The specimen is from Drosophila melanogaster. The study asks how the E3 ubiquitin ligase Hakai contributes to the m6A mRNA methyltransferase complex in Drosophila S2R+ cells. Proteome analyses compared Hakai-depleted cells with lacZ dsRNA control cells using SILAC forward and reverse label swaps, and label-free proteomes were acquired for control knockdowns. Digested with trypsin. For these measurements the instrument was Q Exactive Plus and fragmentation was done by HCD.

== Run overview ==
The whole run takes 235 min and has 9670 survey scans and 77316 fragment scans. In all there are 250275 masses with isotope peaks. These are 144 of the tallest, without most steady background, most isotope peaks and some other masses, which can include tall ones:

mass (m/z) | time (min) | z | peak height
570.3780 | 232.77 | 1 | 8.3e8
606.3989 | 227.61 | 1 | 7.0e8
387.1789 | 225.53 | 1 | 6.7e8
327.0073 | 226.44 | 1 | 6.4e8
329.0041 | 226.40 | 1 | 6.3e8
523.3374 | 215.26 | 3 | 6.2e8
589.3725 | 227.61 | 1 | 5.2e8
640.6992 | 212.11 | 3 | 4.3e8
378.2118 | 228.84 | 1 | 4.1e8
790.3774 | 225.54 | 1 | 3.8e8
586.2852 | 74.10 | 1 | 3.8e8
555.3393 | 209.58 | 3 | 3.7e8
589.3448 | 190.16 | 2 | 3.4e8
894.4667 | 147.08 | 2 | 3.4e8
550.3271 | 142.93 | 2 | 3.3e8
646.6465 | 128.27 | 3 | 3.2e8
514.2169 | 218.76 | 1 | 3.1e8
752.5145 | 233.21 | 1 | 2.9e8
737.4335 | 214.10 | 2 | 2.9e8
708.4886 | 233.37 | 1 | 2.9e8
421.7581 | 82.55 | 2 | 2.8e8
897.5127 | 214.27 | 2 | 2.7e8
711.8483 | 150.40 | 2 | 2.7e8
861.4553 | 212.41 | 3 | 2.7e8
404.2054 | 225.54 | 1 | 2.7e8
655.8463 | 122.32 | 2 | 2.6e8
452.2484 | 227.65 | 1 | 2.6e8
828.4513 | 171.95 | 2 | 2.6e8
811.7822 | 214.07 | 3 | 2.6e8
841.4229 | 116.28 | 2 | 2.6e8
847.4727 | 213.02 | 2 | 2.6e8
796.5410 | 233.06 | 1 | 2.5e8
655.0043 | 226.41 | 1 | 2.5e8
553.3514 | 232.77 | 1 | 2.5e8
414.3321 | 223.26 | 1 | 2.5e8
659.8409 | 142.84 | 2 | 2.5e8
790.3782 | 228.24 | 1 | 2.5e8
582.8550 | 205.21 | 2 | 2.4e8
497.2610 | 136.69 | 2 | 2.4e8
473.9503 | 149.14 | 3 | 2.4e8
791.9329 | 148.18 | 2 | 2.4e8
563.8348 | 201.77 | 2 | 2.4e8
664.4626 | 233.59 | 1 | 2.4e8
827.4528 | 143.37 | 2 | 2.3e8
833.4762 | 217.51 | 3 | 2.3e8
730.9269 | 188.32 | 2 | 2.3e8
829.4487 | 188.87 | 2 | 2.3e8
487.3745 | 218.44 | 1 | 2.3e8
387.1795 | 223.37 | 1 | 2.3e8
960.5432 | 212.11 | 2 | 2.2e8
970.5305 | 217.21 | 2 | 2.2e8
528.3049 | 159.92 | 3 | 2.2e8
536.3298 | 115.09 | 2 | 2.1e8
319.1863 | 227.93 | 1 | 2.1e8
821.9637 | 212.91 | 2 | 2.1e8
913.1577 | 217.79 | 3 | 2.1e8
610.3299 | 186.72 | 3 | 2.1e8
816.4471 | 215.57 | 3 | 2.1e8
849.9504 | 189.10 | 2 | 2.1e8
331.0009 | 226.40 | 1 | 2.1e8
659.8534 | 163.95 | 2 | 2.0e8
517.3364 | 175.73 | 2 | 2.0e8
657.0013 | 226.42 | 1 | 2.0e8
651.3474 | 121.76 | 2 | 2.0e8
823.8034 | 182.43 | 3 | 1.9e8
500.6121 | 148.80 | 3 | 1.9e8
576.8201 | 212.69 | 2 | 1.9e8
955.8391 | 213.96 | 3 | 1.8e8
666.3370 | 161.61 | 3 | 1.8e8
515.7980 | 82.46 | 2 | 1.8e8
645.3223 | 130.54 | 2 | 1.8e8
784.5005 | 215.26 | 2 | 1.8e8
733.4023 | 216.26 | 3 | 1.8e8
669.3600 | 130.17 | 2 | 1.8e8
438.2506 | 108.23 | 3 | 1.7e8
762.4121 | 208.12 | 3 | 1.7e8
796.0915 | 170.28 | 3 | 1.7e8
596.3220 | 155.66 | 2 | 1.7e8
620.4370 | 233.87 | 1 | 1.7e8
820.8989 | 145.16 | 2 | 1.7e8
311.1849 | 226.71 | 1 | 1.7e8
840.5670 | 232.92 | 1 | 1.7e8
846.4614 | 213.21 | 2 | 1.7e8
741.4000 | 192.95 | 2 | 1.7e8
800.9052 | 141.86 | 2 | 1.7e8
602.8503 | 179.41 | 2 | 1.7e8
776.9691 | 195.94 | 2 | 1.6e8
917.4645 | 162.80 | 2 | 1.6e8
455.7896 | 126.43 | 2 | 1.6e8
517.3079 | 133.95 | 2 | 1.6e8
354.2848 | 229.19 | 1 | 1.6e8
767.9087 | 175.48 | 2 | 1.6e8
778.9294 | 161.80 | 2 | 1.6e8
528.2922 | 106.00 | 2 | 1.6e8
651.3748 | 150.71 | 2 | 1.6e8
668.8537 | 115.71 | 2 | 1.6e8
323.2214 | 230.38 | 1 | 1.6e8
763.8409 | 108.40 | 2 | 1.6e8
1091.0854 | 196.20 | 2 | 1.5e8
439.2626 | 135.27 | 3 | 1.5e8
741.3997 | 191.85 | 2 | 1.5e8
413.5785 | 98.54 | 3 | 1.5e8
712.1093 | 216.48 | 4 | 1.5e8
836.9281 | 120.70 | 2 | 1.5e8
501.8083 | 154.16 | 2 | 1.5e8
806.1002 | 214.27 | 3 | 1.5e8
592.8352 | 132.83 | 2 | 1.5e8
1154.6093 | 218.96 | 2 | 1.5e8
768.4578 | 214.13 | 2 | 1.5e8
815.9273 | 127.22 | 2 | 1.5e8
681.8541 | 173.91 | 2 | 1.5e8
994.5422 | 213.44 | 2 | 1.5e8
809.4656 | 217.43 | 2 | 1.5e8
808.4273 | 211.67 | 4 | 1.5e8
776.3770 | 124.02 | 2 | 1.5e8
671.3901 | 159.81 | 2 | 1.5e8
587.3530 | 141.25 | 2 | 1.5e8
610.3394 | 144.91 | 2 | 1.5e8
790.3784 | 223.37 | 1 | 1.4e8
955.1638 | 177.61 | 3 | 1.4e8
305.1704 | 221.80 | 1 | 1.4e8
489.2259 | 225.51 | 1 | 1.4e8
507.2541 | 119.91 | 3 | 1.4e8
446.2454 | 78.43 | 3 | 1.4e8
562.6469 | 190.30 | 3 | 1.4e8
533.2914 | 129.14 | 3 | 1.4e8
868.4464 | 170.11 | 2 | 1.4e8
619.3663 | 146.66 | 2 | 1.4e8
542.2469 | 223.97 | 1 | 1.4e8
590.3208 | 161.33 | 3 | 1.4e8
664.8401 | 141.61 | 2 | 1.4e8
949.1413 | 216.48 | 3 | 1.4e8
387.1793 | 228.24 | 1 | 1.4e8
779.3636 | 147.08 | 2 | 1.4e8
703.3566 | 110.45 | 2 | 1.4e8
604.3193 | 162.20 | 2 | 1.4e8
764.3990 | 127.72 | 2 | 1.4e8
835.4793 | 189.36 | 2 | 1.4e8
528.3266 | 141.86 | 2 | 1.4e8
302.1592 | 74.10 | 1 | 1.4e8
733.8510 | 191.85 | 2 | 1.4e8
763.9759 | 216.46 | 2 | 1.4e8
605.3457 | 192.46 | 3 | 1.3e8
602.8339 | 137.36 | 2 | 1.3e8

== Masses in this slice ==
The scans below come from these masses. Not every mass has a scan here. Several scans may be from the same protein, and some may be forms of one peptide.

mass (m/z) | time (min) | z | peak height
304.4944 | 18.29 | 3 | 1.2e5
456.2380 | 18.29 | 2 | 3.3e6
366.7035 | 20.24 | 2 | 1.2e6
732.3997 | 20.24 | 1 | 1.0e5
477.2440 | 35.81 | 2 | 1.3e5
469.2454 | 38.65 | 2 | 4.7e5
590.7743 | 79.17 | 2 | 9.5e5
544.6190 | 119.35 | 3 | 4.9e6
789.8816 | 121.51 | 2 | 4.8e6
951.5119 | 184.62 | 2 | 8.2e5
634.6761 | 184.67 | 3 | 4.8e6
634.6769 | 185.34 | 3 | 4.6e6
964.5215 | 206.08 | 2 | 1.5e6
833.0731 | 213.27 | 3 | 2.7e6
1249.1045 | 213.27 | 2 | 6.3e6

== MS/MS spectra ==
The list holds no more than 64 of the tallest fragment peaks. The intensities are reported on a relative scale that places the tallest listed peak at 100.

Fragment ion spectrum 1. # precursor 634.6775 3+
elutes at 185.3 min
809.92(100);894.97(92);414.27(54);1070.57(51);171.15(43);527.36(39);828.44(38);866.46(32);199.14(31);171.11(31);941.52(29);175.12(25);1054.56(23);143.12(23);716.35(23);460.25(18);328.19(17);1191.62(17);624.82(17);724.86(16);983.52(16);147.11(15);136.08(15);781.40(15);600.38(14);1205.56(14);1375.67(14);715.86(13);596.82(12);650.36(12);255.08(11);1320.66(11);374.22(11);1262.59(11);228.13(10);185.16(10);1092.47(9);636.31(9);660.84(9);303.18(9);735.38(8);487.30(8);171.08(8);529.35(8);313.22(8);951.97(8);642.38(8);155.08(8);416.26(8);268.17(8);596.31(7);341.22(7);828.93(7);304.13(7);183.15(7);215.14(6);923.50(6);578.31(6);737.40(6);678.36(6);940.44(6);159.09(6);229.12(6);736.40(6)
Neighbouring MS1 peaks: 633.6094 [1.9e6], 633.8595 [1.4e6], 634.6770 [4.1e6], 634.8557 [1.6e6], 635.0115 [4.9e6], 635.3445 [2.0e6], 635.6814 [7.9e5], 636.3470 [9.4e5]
Fragment matches: {"a2": 143.12, "y1": 147.11, "internal PG": 155.08, "b2": 171.11, "internal GIG": 228.13, "internal ID": 229.12, "internal LPG": 268.17, "a4": 313.22, "b4": 341.22, "y4": 414.27, "b9^2+": 460.25, "y5": 527.36, "y10^2+": 596.31, "y6": 642.38, "y11^2+": 660.84, "y12-H2O^2+": 715.86, "y12-NH3^2+": 716.35, "y12^2+": 724.86, "y13^2+": 781.40, "y14^2+": 809.92, "y15^2+": 866.46, "y16^2+": 894.97, "y8": 983.52, "y9": 1054.56, "y10": 1191.62, "y11": 1320.66, "b12": 1375.67}
Candidate sequences:
1) IGIGIQEHAC(nem)IDLPGIK (confident)

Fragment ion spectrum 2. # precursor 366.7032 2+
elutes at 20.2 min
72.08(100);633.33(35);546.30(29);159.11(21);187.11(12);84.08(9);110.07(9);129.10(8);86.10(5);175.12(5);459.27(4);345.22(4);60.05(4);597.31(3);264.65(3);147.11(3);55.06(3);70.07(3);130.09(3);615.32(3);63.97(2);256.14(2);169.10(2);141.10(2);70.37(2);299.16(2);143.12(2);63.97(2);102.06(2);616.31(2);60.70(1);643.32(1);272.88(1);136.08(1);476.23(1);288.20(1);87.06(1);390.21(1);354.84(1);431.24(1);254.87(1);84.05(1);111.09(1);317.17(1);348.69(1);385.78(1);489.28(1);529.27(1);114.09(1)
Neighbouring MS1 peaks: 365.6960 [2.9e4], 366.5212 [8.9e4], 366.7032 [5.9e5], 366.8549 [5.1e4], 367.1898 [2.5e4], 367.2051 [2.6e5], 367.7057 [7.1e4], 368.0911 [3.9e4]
Fragment matches: {"Imm-S": 60.05, "Imm-V": 72.08, "Imm-L/I": 86.10, "Imm-N": 87.06, "a2": 159.11, "b2-H2O": 169.10, "y1": 175.12, "b2": 187.11, "y5-H2O^2+": 264.65, "y2": 288.20, "y6^2+": 317.17, "y3": 345.22, "y4": 459.27, "y5-NH3": 529.27, "y5": 546.30, "y6-H2O": 615.32, "y6-NH3": 616.31, "y6": 633.33}
Candidate sequences:
1) VSSNGLR (confident)

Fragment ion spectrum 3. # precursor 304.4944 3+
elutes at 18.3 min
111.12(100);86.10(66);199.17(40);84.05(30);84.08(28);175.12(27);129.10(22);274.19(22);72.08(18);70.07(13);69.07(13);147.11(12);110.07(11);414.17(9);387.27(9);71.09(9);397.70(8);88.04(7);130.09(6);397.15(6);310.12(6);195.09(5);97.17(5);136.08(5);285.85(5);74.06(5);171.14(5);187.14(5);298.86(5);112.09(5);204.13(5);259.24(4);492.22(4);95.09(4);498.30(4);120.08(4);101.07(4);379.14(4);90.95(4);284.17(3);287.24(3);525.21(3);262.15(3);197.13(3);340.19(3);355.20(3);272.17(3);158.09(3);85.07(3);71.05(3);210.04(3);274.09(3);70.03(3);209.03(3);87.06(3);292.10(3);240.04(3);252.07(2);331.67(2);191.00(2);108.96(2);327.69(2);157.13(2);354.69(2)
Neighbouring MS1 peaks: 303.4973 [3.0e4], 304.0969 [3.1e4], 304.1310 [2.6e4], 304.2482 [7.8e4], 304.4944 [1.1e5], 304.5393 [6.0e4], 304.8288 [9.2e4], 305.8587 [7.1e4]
Fragment matches: {"Imm-V": 72.08, "Imm-Q-NH3": 84.05, "Imm-L/I": 86.10, "Imm-D": 88.04, "Imm-Q": 101.07, "Imm-H": 110.07, "Imm-R-NH3": 112.09, "y1-NH3": 158.09, "y1": 175.12, "b2": 195.09, "y2": 274.19, "b3-H2O": 292.10, "b3": 310.12, "b4-H2O": 379.14, "y3": 387.27, "b4": 397.15, "y4-NH3": 498.30, "b5": 525.21}
Candidate sequences:
1) HGDSQLVR (confident)

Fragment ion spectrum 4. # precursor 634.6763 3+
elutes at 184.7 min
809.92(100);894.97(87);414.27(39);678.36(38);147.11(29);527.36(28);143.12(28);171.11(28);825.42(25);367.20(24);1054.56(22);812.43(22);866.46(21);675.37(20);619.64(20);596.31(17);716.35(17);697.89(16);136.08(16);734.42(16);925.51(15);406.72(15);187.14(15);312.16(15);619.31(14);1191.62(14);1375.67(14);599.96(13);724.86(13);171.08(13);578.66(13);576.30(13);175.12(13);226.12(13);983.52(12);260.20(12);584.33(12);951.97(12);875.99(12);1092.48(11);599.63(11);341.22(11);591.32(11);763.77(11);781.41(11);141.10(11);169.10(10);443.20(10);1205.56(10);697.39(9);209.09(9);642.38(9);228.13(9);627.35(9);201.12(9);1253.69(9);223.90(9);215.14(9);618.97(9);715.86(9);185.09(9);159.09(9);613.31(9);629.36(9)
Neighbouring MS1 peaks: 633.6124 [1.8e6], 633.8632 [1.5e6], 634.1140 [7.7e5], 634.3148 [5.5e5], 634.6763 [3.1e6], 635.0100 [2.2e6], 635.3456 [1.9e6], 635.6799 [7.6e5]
Same precursor as scan 1. Recurring here: scan 1's y9, y10, y10^2+, y12^2+, y13^2+, y14^2+, y15^2+ and y16^2+.
Fragment matches: {"a2": 143.12, "y1": 147.11, "b2": 171.11, "internal GIG": 228.13, "y2": 260.20, "b4": 341.22, "y4": 414.27, "y5": 527.36, "y10^2+": 596.31, "y6": 642.38, "y12-H2O^2+": 715.86, "y12-NH3^2+": 716.35, "y12^2+": 724.86, "y13^2+": 781.41, "y14^2+": 809.92, "y15^2+": 866.46, "y16^2+": 894.97, "y8": 983.52, "y9": 1054.56, "y10": 1191.62, "b12": 1375.67}
Candidate sequences:
1) IGIGIQEHAC(nem)IDLPGIK (confident)
Probable co-eluting peptide: KNPLKAEPSVTIDVLLHVSEAAAK [z=4] - y6 576.30, y7 675.37, y8 812.43, y9 925.51

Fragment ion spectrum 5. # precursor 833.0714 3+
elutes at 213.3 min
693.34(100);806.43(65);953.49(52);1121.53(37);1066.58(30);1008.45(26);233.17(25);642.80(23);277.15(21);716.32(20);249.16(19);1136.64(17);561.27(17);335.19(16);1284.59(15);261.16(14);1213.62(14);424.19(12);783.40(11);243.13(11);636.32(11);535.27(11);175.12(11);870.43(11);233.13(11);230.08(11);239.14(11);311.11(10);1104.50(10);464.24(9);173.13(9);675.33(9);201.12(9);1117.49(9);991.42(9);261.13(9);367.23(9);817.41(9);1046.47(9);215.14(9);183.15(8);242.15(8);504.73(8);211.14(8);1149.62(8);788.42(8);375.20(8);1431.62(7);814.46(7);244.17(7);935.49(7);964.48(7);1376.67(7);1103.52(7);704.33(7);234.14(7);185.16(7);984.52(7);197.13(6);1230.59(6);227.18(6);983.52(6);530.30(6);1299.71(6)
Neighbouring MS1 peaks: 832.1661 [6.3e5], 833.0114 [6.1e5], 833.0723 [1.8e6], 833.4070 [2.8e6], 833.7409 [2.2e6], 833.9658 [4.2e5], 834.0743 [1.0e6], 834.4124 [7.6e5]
Fragment matches: {"internal LL": 227.18, "internal M(ox)L-CO": 233.13, "internal LF-CO": 233.17, "y2": 234.14, "internal QL": 242.15, "a2": 249.16, "internal M(ox)L": 261.13, "internal LF": 261.16, "b2": 277.15, "internal YM(ox)": 311.11, "y3": 335.19, "internal LYM(ox)": 424.19, "y4": 464.24, "y5": 535.27, "y6": 636.32, "y7-H2O": 675.33, "y7": 693.34, "y8-H2O": 788.42, "y8": 806.43, "y9-H2O": 935.49, "y9": 953.49, "b9-NH3": 991.42, "b9": 1008.45, "y10": 1066.58, "b10-H2O": 1103.52, "b10-NH3": 1104.50, "b10": 1121.53, "y11-CH4SO": 1149.62, "y11": 1213.62, "b11": 1284.59, "y12": 1376.67, "b12": 1431.62}
Candidate sequences:
1) YLLGNM(ox)DGQLYM(ox)LFLGTAETSK (confident)

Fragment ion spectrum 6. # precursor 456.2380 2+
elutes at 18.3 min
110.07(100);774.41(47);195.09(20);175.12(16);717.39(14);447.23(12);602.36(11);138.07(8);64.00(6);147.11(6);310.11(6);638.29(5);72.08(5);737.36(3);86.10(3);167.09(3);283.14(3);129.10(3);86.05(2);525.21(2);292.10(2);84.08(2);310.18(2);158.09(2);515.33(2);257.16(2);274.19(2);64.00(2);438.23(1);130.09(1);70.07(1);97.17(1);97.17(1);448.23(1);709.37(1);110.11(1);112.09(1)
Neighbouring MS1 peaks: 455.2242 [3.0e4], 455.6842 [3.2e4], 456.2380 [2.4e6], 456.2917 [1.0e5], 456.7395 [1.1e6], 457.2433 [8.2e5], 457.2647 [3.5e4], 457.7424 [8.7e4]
Same neutral mass as scan 3, in a different charge state and at about the same time. Recurring here: scan 3's b2, b3, b5, y1 and y2.
Fragment matches: {"Imm-V": 72.08, "Imm-L/I": 86.10, "Imm-H": 110.07, "Imm-R-NH3": 112.09, "y1-NH3": 158.09, "a2": 167.09, "y1": 175.12, "b2": 195.09, "y2-NH3": 257.16, "y2": 274.19, "b3-H2O": 292.10, "b3": 310.11, "p-H2O^2+": 447.23, "y4": 515.33, "b5": 525.21, "y5": 602.36, "b6": 638.29, "a7": 709.37, "y6": 717.39, "b7": 737.36, "y7": 774.41}
Candidate sequences:
1) HGDSQLVR (confident)

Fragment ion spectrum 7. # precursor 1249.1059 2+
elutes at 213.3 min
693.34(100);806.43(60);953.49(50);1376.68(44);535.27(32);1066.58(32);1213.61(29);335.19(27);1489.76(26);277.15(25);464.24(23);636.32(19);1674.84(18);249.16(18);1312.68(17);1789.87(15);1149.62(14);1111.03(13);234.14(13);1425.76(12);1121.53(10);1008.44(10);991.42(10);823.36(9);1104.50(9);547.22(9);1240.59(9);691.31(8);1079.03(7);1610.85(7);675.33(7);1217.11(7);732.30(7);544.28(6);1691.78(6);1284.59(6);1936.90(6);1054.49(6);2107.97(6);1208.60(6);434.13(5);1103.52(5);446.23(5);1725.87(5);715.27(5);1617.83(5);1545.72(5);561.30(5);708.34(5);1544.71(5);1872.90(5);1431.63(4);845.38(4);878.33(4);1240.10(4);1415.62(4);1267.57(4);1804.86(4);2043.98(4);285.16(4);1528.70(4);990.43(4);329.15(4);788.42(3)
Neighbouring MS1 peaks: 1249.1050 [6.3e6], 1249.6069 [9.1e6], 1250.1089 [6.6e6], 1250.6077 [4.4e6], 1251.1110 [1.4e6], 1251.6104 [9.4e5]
Same neutral mass as scan 5, in a different charge state and at about the same time. The peaks in common include scan 5's y5, y6, y7, y8, y9, y10, y11 and y12.
Fragment matches: {"y2": 234.14, "a2": 249.16, "b2": 277.15, "internal LGN": 285.16, "y3": 335.19, "internal GNM(ox)D": 434.13, "y4-H2O": 446.23, "y4": 464.24, "y5": 535.27, "b5-NH3": 544.28, "b5": 561.30, "y6": 636.32, "y7-H2O": 675.33, "b6-NH3": 691.31, "y7": 693.34, "b6": 708.34, "y8-H2O": 788.42, "y8": 806.43, "b7": 823.36, "y9": 953.49, "b9-H2O": 990.43, "b9-NH3": 991.42, "b9": 1008.44, "y19^2+": 1054.49, "y10": 1066.58, "y20-CH4SO^2+": 1079.03, "b10-H2O": 1103.52, "b10-NH3": 1104.50, "y20^2+": 1111.03, "b10": 1121.53, "y11-CH4SO": 1149.62, "y11": 1213.61, "p-CH4SO^2+": 1217.11, "p-H2O^2+": 1240.10, "p-NH3^2+": 1240.59, "b11-NH3": 1267.57, "b11": 1284.59, "y12-CH4SO": 1312.68, "y12": 1376.68, "y13-CH4SO": 1425.76, "b12": 1431.63, "y13": 1489.76, "b13": 1544.71, "b13 isotope": 1545.72, "y15-CH4SO": 1610.85, "y14": 1617.83, "y15": 1674.84, "b14": 1691.78, "y16-CH4SO": 1725.87, "y16": 1789.87, "b15": 1804.86, "y17-CH4SO": 1872.90, "y17": 1936.90, "y19-CH4SO": 2043.98, "y19": 2107.97}
Candidate sequences:
1) YLLGNM(ox)DGQLYM(ox)LFLGTAETSK (confident)

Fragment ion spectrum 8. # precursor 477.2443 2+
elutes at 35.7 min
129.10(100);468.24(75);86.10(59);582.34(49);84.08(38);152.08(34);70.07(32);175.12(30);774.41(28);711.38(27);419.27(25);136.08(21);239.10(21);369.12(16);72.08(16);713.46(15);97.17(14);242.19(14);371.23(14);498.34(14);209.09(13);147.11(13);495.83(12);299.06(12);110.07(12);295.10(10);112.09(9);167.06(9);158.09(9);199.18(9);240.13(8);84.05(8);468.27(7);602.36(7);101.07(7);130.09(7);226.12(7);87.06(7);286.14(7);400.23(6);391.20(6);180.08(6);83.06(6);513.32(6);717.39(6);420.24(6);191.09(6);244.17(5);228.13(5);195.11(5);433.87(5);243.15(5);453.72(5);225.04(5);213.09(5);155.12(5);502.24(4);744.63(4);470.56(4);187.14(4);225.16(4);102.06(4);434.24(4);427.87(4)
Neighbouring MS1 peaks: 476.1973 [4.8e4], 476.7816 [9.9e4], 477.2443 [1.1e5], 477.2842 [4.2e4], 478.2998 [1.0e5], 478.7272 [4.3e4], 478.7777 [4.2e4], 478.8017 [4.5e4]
Compared with scan 6, this peptide measures about 42.01 Da heavier. Shared peaks include that scan's y1, y5, y6 and y7.
Fragment matches: {"Imm-V": 72.08, "Imm-Q-NH3": 84.05, "Imm-L/I": 86.10, "Imm-Q": 101.07, "Imm-H": 110.07, "Imm-R-NH3": 112.09, "a1": 152.08, "y1-NH3": 158.09, "y1": 175.12, "b1": 180.08, "p-H2O^2+": 468.24, "y5": 602.36, "y6": 717.39, "y7": 774.41}
Candidate sequences:
1) (ac)-HGDSQLVR (possible)

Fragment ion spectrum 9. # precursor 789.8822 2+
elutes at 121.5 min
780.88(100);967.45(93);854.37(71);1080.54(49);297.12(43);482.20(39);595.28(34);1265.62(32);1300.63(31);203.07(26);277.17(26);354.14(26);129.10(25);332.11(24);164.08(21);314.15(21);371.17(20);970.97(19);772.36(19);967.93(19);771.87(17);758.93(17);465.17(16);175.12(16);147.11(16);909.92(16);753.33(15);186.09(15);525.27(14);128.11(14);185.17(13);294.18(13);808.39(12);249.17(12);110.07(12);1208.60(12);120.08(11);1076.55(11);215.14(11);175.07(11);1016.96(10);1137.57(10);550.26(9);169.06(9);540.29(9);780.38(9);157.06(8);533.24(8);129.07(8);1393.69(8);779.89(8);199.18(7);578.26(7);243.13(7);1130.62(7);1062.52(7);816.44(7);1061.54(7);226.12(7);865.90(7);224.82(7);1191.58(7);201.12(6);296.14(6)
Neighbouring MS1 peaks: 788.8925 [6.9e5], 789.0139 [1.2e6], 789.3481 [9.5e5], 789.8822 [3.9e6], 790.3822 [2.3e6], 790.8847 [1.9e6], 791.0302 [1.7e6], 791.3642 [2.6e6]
Fragment matches: {"Imm-F": 120.08, "y1-H2O": 129.10, "y1": 147.11, "b2-NH3": 169.06, "b2": 186.09, "internal IT": 215.14, "y2": 294.18, "b3-H2O": 296.14, "b3-NH3": 297.12, "b3": 314.15, "b4-NH3": 354.14, "b4": 371.17, "b5-NH3": 482.20, "y5": 525.27, "b6-NH3": 595.28, "y6": 753.33, "p-H2O^2+": 780.88, "y7": 854.37, "y8": 967.45, "y9-H2O": 1062.52, "y9": 1080.54, "y10-NH3": 1191.58, "y10": 1208.60, "y11": 1265.62, "y12": 1393.69}
Candidate sequences:
1) QGQGQIITC(nem)SGSFK (confident)
Probable co-eluting peptide: SDEVDGEEDEEWKYIHEVR [z=3] - y1 175.12, b2 203.07, b3 332.11, y4 540.29, y6 816.44, y8 1130.62

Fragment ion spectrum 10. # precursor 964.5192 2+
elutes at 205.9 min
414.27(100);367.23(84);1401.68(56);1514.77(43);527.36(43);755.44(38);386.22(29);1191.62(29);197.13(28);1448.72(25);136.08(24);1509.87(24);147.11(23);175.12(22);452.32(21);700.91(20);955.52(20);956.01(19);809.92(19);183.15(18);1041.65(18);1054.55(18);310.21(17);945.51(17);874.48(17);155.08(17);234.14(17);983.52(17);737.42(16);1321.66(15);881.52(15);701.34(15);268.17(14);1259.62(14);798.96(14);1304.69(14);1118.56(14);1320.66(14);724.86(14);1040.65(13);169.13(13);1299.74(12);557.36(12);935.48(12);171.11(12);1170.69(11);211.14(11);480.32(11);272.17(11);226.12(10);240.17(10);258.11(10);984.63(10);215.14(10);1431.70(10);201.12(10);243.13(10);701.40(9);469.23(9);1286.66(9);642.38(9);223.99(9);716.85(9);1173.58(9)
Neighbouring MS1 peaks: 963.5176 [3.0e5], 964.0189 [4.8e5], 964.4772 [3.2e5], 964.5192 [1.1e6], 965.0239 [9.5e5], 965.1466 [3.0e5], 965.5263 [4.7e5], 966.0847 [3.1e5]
Relative to scan 1, this peptide measures about 26.01 Da heavier. Recurring here: that scan's y5, y6, y8, y9, y10, y11, y12^2+ and y14^2+. Moved by the same mass: scan 1's b2 to 197.13, b4 to 367.23, b12 to 1401.68.
Fragment matches: {"y1": 147.11, "internal PG": 155.08, "a2": 169.13, "internal GI": 171.11, "internal LP-CO": 183.15, "b2": 197.13, "internal LP": 211.14, "internal QE": 258.11, "internal LPG": 268.17, "b3": 310.21, "b4": 367.23, "y4": 414.27, "a5": 452.32, "b5": 480.32, "y5": 527.36, "y6": 642.38, "b12^2+": 701.34, "y12^2+": 724.86, "b7": 737.42, "y14^2+": 809.92, "b8": 874.48, "b9": 945.51, "p-H2O^2+": 955.52, "p-NH3^2+": 956.01, "y8": 983.52, "y9": 1054.55, "b10": 1173.58, "y10": 1191.62, "b11": 1286.66, "y11": 1320.66, "y11 isotope": 1321.66, "b12": 1401.68, "y12-NH3": 1431.70, "y12": 1448.72, "b13": 1514.77}
Candidate sequences:
1) (+26)-IGIGIQEHAC(nem)IDLPGIK (likely)

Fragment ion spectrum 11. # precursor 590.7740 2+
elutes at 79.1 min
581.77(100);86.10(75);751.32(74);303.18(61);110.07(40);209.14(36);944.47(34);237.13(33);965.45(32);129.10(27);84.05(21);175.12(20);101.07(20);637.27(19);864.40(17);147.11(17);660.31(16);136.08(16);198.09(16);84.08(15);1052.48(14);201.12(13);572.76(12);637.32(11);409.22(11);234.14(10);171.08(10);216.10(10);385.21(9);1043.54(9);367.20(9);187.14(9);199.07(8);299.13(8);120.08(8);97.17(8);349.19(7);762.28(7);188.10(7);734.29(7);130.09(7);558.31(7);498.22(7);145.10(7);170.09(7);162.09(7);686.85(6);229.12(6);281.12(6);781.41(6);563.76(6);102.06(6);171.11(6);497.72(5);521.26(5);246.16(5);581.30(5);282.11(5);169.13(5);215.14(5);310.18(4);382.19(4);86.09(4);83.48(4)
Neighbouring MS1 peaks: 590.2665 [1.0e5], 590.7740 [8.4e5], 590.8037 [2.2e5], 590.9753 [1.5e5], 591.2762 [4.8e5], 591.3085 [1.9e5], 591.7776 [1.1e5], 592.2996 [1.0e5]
Fragment matches: {"Imm-Q-NH3": 84.05, "Imm-L/I": 86.10, "a1": 101.07, "Imm-Y": 136.08, "y1": 175.12, "internal TI-CO": 187.14, "a2": 188.10, "b2-H2O": 198.09, "b2-NH3": 199.07, "internal TI": 215.14, "b2": 216.10, "y2": 246.16, "b3-H2O": 299.13, "y3": 409.22, "p-H2O^2+": 581.77, "y4": 637.27, "y5-NH3": 734.29, "y5": 751.32, "y6": 864.40, "y7": 965.45, "y8": 1052.48}
Candidate sequences:
1) QSTINC(nem)YAR (confident)

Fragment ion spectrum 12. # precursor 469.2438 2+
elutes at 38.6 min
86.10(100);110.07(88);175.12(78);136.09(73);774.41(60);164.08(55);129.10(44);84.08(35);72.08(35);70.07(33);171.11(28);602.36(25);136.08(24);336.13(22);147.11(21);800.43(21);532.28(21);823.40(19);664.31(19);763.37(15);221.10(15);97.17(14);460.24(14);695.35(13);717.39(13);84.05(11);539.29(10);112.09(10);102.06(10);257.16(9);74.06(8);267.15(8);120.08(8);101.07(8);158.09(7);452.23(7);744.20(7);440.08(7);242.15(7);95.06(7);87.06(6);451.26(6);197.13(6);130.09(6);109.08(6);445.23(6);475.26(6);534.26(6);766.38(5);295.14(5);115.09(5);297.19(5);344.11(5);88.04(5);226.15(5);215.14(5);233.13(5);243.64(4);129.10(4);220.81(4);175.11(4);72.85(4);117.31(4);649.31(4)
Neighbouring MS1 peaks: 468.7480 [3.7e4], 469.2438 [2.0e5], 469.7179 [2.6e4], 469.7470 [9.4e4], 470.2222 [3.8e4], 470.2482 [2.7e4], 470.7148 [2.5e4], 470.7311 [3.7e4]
Against scan 6, the neutral mass is about 26.01 Da heavier. Recurring here: that scan's y1, y5, y6 and y7. Moved by the same mass: that scan's b2 to 221.10, b3 to 336.13, b6 to 664.31, b7 to 763.37.
Fragment matches: {"Imm-V": 72.08, "Imm-Q-NH3": 84.05, "Imm-L/I": 86.10, "Imm-D": 88.04, "Imm-Q": 101.07, "Imm-H": 110.07, "Imm-R-NH3": 112.09, "a1": 136.09, "y1-NH3": 158.09, "b1": 164.08, "y1": 175.12, "b2": 221.10, "internal QL": 242.15, "y2-NH3": 257.16, "b3": 336.13, "p-H2O^2+": 460.24, "y5": 602.36, "b6": 664.31, "y6": 717.39, "b7": 763.37, "y7": 774.41}
Candidate sequences:
1) (+26)-HGDSQLVR (likely)

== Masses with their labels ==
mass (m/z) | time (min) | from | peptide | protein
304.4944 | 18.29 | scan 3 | HGDSQLVR | pic
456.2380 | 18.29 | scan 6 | HGDSQLVR | pic
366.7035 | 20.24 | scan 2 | VSSNGLR | pic
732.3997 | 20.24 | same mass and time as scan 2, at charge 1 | VSSNGLR | pic
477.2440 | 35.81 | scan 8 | (ac)-HGDSQLVR (uncertain) | pic, if the peptide is right
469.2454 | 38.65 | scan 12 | (+26)-HGDSQLVR (uncertain) | pic, if the peptide is right
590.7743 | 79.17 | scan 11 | QSTINC(nem)YAR | pic
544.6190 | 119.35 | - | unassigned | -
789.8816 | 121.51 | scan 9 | QGQGQIITC(nem)SGSFK | pic
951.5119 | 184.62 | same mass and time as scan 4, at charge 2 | IGIGIQEHAC(nem)IDLPGIK | pic
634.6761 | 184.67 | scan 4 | IGIGIQEHAC(nem)IDLPGIK | pic
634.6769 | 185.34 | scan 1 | IGIGIQEHAC(nem)IDLPGIK | pic
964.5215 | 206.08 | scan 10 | (+26)-IGIGIQEHAC(nem)IDLPGIK (uncertain) | pic, if the peptide is right
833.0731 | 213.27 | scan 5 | YLLGNM(ox)DGQLYM(ox)LFLGTAETSK | pic
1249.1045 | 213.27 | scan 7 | YLLGNM(ox)DGQLYM(ox)LFLGTAETSK | pic

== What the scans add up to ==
- Scans 1, 2, 3, 4, 5, 6, 7, 9 and 11: 6 peptides of DNA damage-binding protein 1 (pic, Q9XYZ5). These scans cover residues 255-292, 327-334, 368-381 and 390-406 of its 1140 residues. Scans 8, 10 and 12 may belong here too.